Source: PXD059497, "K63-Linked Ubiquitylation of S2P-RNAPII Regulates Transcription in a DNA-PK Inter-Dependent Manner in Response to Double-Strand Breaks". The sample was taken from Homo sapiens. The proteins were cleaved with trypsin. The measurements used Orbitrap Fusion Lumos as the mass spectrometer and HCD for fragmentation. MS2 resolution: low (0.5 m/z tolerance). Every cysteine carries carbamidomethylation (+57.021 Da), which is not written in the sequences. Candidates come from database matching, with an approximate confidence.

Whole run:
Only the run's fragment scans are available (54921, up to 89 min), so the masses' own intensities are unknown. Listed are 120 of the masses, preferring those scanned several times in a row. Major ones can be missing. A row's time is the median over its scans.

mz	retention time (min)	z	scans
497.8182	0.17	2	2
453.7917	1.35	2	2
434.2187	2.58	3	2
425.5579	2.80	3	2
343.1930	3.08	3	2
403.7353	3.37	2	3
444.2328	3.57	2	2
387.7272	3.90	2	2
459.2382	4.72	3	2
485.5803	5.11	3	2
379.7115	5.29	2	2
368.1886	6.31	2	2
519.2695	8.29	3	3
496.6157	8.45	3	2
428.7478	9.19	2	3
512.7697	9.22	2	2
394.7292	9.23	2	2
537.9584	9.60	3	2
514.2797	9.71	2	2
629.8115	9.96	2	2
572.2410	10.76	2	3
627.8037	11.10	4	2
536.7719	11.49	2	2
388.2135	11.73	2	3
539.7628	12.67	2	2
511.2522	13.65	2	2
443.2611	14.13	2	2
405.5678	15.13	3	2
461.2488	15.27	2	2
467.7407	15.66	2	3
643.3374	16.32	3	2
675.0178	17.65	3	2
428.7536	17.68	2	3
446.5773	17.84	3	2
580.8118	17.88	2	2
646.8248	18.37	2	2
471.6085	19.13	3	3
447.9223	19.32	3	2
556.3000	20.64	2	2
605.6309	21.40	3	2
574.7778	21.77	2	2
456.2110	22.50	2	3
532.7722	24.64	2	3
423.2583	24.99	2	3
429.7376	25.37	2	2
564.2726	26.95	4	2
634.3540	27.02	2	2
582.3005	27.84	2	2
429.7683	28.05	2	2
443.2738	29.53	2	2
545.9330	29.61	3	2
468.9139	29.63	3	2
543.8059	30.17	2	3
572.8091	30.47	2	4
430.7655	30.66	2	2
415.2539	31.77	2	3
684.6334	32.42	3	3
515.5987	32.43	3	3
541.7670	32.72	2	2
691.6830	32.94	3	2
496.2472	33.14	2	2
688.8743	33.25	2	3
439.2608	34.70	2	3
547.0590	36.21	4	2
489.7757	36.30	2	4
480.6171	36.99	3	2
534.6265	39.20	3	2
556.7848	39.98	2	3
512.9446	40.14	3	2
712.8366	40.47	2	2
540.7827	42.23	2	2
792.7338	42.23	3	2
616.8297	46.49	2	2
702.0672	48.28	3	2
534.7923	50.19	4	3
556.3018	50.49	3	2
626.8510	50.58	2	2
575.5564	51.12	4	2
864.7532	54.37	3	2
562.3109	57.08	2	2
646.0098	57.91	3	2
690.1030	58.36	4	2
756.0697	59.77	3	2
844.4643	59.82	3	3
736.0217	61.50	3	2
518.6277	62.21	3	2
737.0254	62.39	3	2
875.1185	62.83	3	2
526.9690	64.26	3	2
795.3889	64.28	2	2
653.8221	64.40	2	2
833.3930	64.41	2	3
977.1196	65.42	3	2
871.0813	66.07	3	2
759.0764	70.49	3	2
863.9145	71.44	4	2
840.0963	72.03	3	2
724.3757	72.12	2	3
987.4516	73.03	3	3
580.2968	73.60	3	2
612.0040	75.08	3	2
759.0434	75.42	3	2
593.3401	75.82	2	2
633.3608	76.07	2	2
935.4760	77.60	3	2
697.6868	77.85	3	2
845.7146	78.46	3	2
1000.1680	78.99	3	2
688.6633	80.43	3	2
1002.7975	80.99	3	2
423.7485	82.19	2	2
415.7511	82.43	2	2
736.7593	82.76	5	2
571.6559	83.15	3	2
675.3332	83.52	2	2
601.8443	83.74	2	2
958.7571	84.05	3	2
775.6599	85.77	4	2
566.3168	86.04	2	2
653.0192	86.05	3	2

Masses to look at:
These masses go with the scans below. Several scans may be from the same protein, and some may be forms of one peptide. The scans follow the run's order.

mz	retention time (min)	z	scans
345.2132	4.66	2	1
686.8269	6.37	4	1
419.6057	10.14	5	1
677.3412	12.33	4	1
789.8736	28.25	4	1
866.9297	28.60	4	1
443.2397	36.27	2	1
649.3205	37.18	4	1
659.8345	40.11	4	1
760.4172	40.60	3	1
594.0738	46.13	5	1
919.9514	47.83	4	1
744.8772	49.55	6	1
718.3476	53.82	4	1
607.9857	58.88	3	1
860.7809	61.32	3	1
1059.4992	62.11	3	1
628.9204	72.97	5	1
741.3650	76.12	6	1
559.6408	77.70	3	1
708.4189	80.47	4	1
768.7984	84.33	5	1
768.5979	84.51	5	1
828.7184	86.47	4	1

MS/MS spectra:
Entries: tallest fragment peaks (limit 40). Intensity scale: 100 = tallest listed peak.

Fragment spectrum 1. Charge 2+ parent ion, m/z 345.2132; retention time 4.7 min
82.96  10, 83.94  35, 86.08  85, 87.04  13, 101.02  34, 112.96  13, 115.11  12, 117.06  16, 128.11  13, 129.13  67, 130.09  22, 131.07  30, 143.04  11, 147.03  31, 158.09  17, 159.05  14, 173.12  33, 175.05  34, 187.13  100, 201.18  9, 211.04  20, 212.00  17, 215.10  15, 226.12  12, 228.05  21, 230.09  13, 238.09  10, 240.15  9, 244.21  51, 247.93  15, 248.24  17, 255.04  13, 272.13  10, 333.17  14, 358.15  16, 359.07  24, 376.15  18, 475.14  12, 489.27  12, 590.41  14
Assignment: VTLGTAK
Reliability: 80%
Next best: VSGIVSK [15%]
Different peptides fit this precursor.
Ion assignments (first sequence):
86.08  imm. L/I
129.13  y1-H2O
147.03  y1
173.12  a2
201.18  b2
358.15  y4-H2O
376.15  y4
489.27  y5
590.41  y6

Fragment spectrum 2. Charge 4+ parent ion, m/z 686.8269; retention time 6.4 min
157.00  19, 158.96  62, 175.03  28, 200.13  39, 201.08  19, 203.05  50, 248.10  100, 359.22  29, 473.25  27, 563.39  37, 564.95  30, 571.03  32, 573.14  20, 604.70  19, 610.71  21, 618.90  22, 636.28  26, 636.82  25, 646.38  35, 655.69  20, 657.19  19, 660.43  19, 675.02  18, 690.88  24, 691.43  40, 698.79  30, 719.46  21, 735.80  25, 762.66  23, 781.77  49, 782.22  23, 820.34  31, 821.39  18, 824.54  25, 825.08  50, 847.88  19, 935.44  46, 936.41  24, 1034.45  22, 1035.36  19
Assignment: SDAKAVQNSSRHDGKEVDEGAWETK
Reliability: 99%
Protein: Protein LYRIC (MTDH, Q86UE4)
Ion assignments:
158.96  imm. W
175.03  a2
203.05  b2
248.10  y2
359.22  y3-H2O
473.25  b5
563.39  y4
571.03  b16+++
646.38  y11++
675.02  y12++
691.43  y6
698.79  b13++
781.77  y21+++
820.34  y7
821.39  y7 isotope
824.54  y22+++
935.44  y8
936.41  y8 isotope
1034.45  y9

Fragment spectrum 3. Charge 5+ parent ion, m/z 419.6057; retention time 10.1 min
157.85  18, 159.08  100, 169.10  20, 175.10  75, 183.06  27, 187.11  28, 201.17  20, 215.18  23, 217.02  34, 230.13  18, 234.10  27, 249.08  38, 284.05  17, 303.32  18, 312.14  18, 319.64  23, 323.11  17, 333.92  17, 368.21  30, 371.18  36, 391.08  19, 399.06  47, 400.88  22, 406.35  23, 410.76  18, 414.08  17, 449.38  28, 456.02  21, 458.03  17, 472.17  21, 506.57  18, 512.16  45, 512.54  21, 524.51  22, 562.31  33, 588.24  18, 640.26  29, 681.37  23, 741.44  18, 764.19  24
Assignment: HDGKEVDEGAWETKISHR
Reliability: 99%
Protein: Protein LYRIC (MTDH, Q86UE4)
Ion assignments:
159.08  imm. W
175.10  y1
284.05  b5++
312.14  y2
371.18  y6++
391.08  b7++
399.06  y3
512.16  y4
640.26  y5
741.44  y6
764.19  b7-NH3 or y13++

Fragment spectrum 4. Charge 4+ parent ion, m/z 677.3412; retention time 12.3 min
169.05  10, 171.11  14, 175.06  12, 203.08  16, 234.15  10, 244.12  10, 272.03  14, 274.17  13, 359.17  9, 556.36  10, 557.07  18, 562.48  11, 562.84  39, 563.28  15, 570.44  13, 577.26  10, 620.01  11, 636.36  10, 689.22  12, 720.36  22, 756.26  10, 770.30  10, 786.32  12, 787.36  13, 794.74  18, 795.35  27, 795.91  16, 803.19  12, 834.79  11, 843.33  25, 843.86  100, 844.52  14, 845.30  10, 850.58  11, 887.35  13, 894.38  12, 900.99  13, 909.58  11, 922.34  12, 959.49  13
Assignment: SDSDKSSSQVPPILQETDKSKSNTK
Reliability: 90%
Protein: Protein LYRIC (MTDH, Q86UE4)
Ion assignments:
175.06  a2
203.08  b2
272.03  b3-H2O
562.84  y15+++
577.26  y5
689.22  b7-H2O
795.35  y14++
843.86  y15++
894.38  a9
922.34  b9

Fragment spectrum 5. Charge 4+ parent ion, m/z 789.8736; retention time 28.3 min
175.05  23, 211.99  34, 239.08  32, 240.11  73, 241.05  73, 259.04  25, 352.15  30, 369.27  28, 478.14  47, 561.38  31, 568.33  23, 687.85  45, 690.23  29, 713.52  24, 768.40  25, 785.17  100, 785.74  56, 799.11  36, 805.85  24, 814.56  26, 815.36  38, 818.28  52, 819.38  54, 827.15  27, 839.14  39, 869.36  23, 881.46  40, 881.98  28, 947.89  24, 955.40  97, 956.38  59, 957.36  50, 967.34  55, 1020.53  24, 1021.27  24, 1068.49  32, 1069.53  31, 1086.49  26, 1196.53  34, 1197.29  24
Assignment: QQEEEAAAQMKEKEESIQLHQEAWER selected as M+1
Reliability: 99%
Protein: Regulator of nonsense transcripts 2 (UPF2, Q9HAU5)
Ion assignments:
175.05  y1
239.08  b2-H2O
561.38  y4
690.23  y5
785.17  prec-H2O++++
814.56  y20+++
818.28  y6
947.89  y15-NH3++ or y15-H2O++
955.40  y7
967.34  y24+++ or b9-H2O
1020.53  y16++
1068.49  y8
1086.49  y17++
1196.53  y9

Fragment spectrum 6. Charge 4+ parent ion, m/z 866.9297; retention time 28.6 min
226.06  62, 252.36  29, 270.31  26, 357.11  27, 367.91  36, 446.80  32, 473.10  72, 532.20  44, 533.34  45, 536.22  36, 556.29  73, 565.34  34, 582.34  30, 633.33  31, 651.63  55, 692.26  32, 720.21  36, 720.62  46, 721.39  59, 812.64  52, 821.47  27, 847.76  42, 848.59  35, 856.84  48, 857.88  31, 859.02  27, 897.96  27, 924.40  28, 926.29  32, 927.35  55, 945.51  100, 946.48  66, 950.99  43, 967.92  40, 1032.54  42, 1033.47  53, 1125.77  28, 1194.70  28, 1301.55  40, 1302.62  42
Assignment: none found

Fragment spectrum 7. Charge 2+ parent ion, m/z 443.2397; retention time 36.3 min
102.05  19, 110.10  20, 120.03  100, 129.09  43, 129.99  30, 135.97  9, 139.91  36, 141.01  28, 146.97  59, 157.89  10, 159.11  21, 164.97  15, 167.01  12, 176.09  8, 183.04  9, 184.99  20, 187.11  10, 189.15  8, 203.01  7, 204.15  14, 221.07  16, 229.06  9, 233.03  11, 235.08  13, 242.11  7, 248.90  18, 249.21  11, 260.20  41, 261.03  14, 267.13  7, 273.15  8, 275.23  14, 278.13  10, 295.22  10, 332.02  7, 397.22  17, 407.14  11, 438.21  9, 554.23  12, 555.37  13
Assignment: ETTFFLK
Reliability: 90%
Protein: ATPase family AAA domain-containing protein 5 (ATAD5, Q96QE3)
Ion assignments:
102.05  a1
120.03  imm. F
129.09  y1-H2O
146.97  y1
203.01  a2
242.11  y2-H2O
260.20  y2
332.02  b3
407.14  y3
554.23  y4

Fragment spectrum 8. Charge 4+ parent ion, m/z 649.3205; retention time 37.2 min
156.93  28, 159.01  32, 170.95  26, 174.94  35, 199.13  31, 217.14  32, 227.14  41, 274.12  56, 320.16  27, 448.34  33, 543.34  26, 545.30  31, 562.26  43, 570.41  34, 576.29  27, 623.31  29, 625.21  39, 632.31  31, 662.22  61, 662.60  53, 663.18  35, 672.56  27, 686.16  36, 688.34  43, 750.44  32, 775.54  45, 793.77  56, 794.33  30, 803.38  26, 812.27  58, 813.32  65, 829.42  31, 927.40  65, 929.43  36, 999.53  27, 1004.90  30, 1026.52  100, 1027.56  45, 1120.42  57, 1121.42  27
Assignment: RPSDWWVVKSEESPVYSNSSVR
Reliability: 99%
Protein: Centromere protein C (CENPC, Q03188)
Ion assignments:
159.01  imm. W
170.95  b3++
174.94  y1
274.12  y2
448.34  y4
562.26  y5
625.21  b5-NH3
686.16  b11++
750.44  b12++
793.77  b13++
812.27  y7
813.32  y21+++
927.40  b7
1026.52  b8
1027.56  b8 isotope

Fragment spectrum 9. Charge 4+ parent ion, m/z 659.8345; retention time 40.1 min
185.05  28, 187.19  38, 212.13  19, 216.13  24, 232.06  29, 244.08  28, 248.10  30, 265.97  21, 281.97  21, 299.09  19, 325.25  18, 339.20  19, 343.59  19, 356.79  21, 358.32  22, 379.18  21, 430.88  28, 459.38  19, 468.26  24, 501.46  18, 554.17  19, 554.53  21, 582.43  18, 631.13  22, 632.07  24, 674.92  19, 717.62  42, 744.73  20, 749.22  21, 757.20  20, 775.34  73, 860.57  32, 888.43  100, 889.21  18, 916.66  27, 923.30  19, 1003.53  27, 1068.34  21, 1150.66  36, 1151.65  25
Assignment: SGSDRNSAILSDPSVFSPLNKSETK
Reliability: 90%
Protein: Histone-lysine N-methyltransferase 2A (KMT2A, Q03164)
Ion assignments:
232.06  b3
248.10  y2
501.46  b10++
717.62  y13++
775.34  b8
888.43  b9
916.66  y8
1003.53  y9
1150.66  y10
1151.65  y10 isotope

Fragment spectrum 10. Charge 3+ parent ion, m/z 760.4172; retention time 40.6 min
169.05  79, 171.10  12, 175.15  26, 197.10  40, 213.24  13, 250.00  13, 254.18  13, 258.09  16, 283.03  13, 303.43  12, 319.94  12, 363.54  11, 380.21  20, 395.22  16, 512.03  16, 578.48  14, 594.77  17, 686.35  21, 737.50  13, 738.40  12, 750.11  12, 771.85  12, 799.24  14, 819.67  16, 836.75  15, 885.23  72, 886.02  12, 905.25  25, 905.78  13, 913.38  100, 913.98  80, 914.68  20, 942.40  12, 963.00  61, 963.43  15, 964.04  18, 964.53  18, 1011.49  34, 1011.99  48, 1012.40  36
Assignment: SGLPVGPENGVELSKEELIRR
Reliability: 90%
Protein: Signal recognition particle receptor subunit alpha (SRPRA, P08240)
Ion assignments:
175.15  y1
258.09  b3
686.35  y5
737.50  b8
771.85  y13++
836.75  y14++
885.23  y15++
913.38  y16++
963.00  y17++
1011.99  y18++

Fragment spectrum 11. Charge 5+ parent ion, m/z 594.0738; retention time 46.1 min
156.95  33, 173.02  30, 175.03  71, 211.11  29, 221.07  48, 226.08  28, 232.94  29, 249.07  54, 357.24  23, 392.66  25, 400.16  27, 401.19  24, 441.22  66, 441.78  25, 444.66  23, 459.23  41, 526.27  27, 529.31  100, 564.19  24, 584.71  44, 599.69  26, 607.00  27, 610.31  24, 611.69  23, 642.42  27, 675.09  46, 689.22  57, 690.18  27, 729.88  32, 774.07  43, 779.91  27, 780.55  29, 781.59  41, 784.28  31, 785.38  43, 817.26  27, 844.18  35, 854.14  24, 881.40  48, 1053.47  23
Assignment: YNHETECITFLKDFTYSKDDFHR
Reliability: 90%
Protein: Oxysterols receptor LXR-beta (NR1H2, P55055)
Ion assignments:
156.95  y1-H2O or y2++
175.03  y1
441.22  y3-H2O
459.23  y3
526.27  b4-H2O
584.71  y9++
607.00  y14+++
689.22  y5
690.18  y5 isotope
774.07  b6
779.91  y12++
817.26  y6

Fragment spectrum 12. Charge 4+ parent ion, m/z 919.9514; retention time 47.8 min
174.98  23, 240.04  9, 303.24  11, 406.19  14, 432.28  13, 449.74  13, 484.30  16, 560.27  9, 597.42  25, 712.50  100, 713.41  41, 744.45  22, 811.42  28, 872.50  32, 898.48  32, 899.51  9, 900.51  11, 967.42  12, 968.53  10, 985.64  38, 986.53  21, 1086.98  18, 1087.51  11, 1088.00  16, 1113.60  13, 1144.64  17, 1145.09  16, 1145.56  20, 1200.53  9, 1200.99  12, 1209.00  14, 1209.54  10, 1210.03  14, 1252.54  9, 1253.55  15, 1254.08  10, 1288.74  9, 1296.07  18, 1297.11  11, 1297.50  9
Assignment: RDIVLDVSSTSSEDSDEENEELNKLQALQEKR
Reliability: 99%
Protein: Protein SREK1IP1 (SREK1IP1, Q8N9Q2)
Ion assignments:
303.24  y2
406.19  b7++
432.28  y3
449.74  b8++
484.30  b4
560.27  y4
597.42  b5
712.50  b6
713.41  b6 isotope
744.45  y6
811.42  b7
872.50  y7
898.48  b8
899.51  b8 isotope
985.64  y8
986.53  y8 isotope
1086.98  y18++
1113.60  y9
1144.64  y19++
1209.00  y20++
1252.54  y21++
1296.07  y22++

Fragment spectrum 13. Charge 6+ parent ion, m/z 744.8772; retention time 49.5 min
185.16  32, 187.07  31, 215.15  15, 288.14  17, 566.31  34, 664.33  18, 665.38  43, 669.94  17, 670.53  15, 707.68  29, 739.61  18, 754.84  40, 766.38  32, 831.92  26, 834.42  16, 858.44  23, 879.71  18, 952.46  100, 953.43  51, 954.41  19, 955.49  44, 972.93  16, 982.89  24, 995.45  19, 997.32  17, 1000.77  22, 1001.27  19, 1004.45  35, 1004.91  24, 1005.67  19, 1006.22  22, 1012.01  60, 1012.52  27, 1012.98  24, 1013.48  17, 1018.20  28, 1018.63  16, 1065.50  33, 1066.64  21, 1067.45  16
Assignment: TLANDKHSHKPHPVETSQPSDKTVLDTSYALIGETVNNYR selected as M+1
Reliability: 90%
Protein: Centromere protein C (CENPC, Q03188)
Ion assignments:
187.07  a2
215.15  b2
566.31  y4
665.38  y5
766.38  y6
858.44  y15++
952.46  y8
953.43  y8 isotope
955.49  b26+++
1004.45  b9 or b18++
1018.20  b28+++
1065.50  y9
1066.64  y9 isotope

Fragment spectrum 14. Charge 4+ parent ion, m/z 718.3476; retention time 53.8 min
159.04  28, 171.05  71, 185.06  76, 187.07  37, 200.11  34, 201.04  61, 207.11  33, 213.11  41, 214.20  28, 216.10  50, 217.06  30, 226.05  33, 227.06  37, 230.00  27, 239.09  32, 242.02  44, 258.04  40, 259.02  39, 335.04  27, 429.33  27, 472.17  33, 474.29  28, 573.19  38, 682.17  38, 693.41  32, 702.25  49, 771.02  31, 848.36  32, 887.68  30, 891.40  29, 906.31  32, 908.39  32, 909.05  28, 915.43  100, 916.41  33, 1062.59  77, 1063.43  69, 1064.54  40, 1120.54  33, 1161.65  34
Assignment: AVSFNKSESQEEMLQVFNVETHTSK selected as M+1
Reliability: 90%
Protein: HEAT repeat-containing protein 1 (HEATR1, Q9H583)
Ion assignments:
159.04  y3-H2O++
171.05  b2
230.00  a3
258.04  b3
335.04  y3
472.17  y4
573.19  y5
702.25  y6
887.68  y15-H2O++ or y15-NH3++
908.39  b24+++
915.43  y8
916.41  y8 isotope
1062.59  y9
1161.65  y10

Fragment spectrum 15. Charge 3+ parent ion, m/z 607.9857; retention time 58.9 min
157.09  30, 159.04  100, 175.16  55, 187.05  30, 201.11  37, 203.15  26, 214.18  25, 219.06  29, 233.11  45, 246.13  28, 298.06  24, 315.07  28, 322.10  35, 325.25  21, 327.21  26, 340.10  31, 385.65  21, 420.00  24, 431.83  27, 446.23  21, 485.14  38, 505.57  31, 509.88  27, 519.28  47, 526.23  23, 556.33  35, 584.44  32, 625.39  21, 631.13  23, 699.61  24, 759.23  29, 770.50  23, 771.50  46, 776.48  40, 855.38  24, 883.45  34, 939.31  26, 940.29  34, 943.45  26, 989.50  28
Assignment: SRIQVWLYEQVNMR
Reliability: 99%
Protein: Small nuclear ribonucleoprotein E (SNRPE, P62304)
Ion assignments:
157.09  y1-H2O
159.04  imm. W
175.16  y1
385.65  b6++
420.00  y3
485.14  b4
519.28  y4
584.44  b5
759.23  b12++ or y6-NH3
770.50  b6
776.48  y6
883.45  b7
939.31  y7

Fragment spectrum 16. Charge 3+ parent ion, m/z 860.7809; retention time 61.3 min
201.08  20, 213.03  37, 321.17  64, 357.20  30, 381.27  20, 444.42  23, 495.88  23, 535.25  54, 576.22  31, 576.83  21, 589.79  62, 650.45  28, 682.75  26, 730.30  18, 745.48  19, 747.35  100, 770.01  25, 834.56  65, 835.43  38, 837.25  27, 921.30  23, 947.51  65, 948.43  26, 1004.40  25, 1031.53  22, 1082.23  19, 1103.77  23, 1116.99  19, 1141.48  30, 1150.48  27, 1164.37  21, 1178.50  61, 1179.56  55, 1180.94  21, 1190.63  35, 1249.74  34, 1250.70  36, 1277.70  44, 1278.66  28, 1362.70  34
Assignment: IDYQGRPSGGFVISGVLSPDTISSK
Reliability: 99%
Protein: Centromere protein C (CENPC, Q03188)
Ion assignments:
201.08  a2
321.17  y3
535.25  y5
589.79  b11++
650.45  y6
747.35  y7
834.56  y8
835.43  y8 isotope
947.51  y9
948.43  y9 isotope
1031.53  b10
1103.77  y11
1150.48  a11
1178.50  b11
1179.56  b11 isotope
1190.63  y12
1277.70  b12
1278.66  b12 isotope

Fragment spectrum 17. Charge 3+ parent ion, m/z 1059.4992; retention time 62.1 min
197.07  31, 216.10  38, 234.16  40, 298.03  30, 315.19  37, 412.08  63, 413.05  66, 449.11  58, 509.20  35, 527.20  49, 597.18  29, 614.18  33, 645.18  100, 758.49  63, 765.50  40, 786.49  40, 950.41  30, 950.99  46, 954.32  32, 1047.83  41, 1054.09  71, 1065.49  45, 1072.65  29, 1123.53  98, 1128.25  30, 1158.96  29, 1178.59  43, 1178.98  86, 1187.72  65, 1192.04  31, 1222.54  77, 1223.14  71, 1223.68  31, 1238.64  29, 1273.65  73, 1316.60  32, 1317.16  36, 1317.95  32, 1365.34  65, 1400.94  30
Assignment: QGEDNSTAQDTEELEKEIREDLPVNTSK selected as M+1
Reliability: 50%
Next best: QGEDNSTAQ[Deamidated]DTEELEKEIREDLPVNTSK [35%]; none of these [15%]
Either deamidation, or the instrument picked a heavier isotope.
Protein: Protein LYRIC (MTDH, Q86UE4)
Ion assignments (first sequence):
234.16  y2
298.03  b3-NH3
315.19  b3
449.11  y4
527.20  b5-NH3
614.18  b6-NH3
758.49  y7
950.99  y16++
1065.49  y18++
1123.53  y19++
1222.54  y21++
1316.60  y23++
1400.94  y12

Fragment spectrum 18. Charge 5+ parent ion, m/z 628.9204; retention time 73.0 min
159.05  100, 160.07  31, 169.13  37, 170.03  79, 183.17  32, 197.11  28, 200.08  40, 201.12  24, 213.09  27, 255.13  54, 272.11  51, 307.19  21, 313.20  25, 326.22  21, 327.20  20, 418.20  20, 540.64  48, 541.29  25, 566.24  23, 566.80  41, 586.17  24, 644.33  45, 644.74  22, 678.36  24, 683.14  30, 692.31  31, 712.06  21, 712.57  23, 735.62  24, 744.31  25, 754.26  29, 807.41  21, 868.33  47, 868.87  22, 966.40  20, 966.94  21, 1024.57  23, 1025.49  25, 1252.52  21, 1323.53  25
Assignment: WLDLKDNPLDPVLAKVAGDCLDEKQCK
Reliability: 90%
Protein: Leucine-rich repeat-containing protein 59 (LRRC59, Q96AG4)
Ion assignments:
159.05  imm. W
272.11  a2
307.19  y2
418.20  y3-NH3
644.33  y17+++
692.31  y5
712.06  y12++
754.26  b6-NH3
807.41  y6
868.33  y15++
966.40  y17++
1252.52  y10
1323.53  y11

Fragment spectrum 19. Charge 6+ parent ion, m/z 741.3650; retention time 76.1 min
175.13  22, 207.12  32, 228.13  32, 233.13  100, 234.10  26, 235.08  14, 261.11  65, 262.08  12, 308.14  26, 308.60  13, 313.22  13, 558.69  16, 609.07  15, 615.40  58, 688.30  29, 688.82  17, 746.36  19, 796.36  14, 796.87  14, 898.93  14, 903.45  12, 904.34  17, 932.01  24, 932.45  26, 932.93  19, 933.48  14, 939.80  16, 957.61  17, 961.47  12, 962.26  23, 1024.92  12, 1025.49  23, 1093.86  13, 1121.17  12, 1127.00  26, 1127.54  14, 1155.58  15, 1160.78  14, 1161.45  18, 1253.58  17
Assignment: LFIGGLSFETTDESLRSHFEQWGTLTDCVVMRDPNTKR
Reliability: 90%
Protein: Heterogeneous nuclear ribonucleoprotein A1 (HNRNPA1, P09651) (or a close relative)
Ion assignments:
175.13  y1
233.13  a2
261.11  b2
308.14  y5++
615.40  y5
688.30  b7 or y11++
796.36  y13++
903.45  y15++
932.01  y16++
1024.92  y17++
1127.00  y28+++
1160.78  y29+++
1253.58  a12

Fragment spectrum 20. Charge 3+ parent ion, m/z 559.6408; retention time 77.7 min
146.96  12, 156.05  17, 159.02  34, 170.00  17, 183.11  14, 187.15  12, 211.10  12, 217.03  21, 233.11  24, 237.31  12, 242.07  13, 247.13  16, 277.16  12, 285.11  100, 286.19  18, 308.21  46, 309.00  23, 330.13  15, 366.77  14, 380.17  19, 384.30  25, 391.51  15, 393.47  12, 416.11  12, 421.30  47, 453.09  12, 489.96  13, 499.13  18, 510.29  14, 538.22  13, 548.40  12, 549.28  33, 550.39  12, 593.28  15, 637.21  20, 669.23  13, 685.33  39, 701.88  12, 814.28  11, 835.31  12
Assignment: KLPPLLSEIWDVHE selected as M+1
Reliability: 99%
Protein: Oxysterols receptor LXR-beta (NR1H2, P55055) (or a close relative)
Ion assignments:
159.02  imm. W
242.07  b2
285.11  y2
384.30  y3
499.13  y4
549.28  b5
550.39  b5 isotope
669.23  y11++
685.33  y5

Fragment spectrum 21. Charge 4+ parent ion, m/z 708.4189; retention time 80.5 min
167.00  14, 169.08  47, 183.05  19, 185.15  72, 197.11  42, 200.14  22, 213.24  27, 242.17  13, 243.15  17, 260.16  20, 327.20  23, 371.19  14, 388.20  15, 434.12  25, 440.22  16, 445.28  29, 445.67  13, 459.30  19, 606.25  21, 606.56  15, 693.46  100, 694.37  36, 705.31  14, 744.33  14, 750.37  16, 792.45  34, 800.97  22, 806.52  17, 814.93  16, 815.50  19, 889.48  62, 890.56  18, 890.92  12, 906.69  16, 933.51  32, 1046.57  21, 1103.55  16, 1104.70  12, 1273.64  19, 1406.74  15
Assignment: LVNLQHLDLLNNKLVTLPVSFAQLK
Reliability: 99%
Protein: Leucine-rich repeat-containing protein 59 (LRRC59, Q96AG4)
Ion assignments:
185.15  a2
213.24  b2
242.17  y2-H2O
243.15  y2-NH3
260.16  y2
327.20  b3
371.19  y3-NH3
388.20  y3
440.22  b4
445.28  y8++
459.30  y4
606.25  y5
693.46  y6
705.31  b6
792.45  y7
814.93  b14++
889.48  y8
890.56  y8 isotope
906.69  y24+++ or b16-NH3++
933.51  b8
1046.57  b9
1103.55  y10
1104.70  y10 isotope
1273.64  b11

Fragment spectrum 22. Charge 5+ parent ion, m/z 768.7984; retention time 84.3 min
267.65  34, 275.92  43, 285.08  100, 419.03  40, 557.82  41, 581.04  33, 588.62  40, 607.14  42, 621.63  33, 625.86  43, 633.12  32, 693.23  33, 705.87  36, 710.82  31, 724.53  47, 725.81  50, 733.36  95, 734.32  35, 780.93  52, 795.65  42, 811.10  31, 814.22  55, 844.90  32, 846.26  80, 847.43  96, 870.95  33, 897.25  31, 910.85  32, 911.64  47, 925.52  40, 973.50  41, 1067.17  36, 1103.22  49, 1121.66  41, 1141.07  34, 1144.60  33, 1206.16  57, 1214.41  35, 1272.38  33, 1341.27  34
Assignment: FHFSQSLTVIHDFLFSLKESPEKFQIEANFPR selected as M+1
Reliability: 85%
Next best: none of these [15%]
Protein: FAS-associated factor 2 (FAF2, Q96CS3)
Ion assignments:
285.08  b2
581.04  b10++
733.36  y6
847.43  b7
1103.22  b28+++
1121.66  y9
1141.07  y19++ or b29+++
1214.41  y20++

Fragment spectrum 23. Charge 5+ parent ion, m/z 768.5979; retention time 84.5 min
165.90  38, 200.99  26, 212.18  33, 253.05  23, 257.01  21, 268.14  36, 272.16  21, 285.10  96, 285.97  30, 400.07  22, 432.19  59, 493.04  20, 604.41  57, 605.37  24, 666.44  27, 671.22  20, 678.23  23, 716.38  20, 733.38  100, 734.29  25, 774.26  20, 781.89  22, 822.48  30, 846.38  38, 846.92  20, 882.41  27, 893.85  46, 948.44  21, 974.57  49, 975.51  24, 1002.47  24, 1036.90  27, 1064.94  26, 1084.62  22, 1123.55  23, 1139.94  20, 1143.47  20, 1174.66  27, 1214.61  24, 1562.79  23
Assignment: FHFSQSLTVIHDFLFSLKESPEKFQIEANFPR
Reliability: 99%
Protein: FAS-associated factor 2 (FAF2, Q96CS3)
Ion assignments:
272.16  y2
285.10  b2
432.19  b3
604.41  y5
605.37  y5 isotope
716.38  b6-H2O or y6-NH3
733.38  y6
781.89  y13++
846.38  y7
846.92  y14++
893.85  y22+++
948.44  b8
974.57  y8
975.51  y8 isotope
1064.94  y27+++
1214.61  y20++
1562.79  y13

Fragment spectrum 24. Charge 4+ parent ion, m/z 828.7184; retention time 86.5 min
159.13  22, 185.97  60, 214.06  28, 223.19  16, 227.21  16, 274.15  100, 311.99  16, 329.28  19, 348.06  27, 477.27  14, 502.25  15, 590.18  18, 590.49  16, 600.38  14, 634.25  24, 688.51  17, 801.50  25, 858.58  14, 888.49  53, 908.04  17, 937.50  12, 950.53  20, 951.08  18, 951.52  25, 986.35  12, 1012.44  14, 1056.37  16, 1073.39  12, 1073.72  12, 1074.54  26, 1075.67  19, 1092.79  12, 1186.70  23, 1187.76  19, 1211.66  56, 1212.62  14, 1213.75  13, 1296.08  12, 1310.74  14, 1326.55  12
Assignment: NVDIFNKELLLIPIHLEVHWSLISVDVR
Reliability: 99%
Protein: Sentrin-specific protease 3 (SENP3, Q9H4L4)
Ion assignments:
159.13  imm. W
185.97  a2
214.06  b2
274.15  y2
329.28  b3
634.25  y16+++
688.51  y6
801.50  y7
888.49  y8
937.50  b16++
950.53  y16++
1073.39  b9
1074.54  y9
1075.67  y9 isotope
1186.70  b10
1187.76  b10 isotope
1211.66  y10
1310.74  y11

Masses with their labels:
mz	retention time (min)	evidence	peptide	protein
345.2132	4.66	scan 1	VTLGTAK (uncertain)	-
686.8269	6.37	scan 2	SDAKAVQNSSRHDGKEVDEGAWETK	MTDH
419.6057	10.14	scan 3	HDGKEVDEGAWETKISHR	MTDH
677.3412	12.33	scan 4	SDSDKSSSQVPPILQETDKSKSNTK	MTDH
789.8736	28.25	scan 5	QQEEEAAAQMKEKEESIQLHQEAWER selected as M+1	UPF2
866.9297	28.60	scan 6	unknown	-
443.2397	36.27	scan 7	ETTFFLK	ATAD5
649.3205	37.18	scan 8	RPSDWWVVKSEESPVYSNSSVR	CENPC
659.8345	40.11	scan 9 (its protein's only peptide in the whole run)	SGSDRNSAILSDPSVFSPLNKSETK	KMT2A (rests on one peptide)
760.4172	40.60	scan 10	SGLPVGPENGVELSKEELIRR	SRPRA
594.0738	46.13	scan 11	YNHETECITFLKDFTYSKDDFHR	NR1H2
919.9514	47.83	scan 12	RDIVLDVSSTSSEDSDEENEELNKLQALQEKR	SREK1IP1
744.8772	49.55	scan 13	TLANDKHSHKPHPVETSQPSDKTVLDTSYALIGETVNNYR selected as M+1	CENPC
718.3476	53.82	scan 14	AVSFNKSESQEEMLQVFNVETHTSK selected as M+1	HEATR1
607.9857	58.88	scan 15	SRIQVWLYEQVNMR	SNRPE
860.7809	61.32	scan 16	IDYQGRPSGGFVISGVLSPDTISSK	CENPC
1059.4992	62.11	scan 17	QGEDNSTAQDTEELEKEIREDLPVNTSK selected as M+1 (uncertain)	MTDH
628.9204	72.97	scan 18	WLDLKDNPLDPVLAKVAGDCLDEKQCK	LRRC59
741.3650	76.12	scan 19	LFIGGLSFETTDESLRSHFEQWGTLTDCVVMRDPNTKR	HNRNPA1 (or a close relative)
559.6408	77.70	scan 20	KLPPLLSEIWDVHE selected as M+1	NR1H2 (or a close relative)
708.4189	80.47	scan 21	LVNLQHLDLLNNKLVTLPVSFAQLK	LRRC59
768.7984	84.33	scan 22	FHFSQSLTVIHDFLFSLKESPEKFQIEANFPR selected as M+1	FAF2
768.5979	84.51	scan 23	FHFSQSLTVIHDFLFSLKESPEKFQIEANFPR	FAF2
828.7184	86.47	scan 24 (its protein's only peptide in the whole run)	NVDIFNKELLLIPIHLEVHWSLISVDVR	SENP3 (rests on one peptide)

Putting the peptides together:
- Scans 2, 3, 4 and 17: 4 peptides of Protein LYRIC (MTDH, Q86UE4). These scans cover residues 171-199, 452-479 and 527-551 of its 582 residues.
- Scans 8, 13 and 16: 3 peptides of Centromere protein C (CENPC, Q03188). These scans cover residues 357-396, 526-547 and 756-780 of its 943 residues.
- Scans 11 and 20: 2 peptides of Oxysterols receptor LXR-beta (NR1H2, P55055). These scans cover residues 319-341 and 447-460 of its 460 residues. 1 of the peptides could also come from a close relative.
- Scans 18 and 21: 2 peptides of Leucine-rich repeat-containing protein 59 (LRRC59, Q96AG4). These scans cover residues 84-108 and 112-138 of its 307 residues.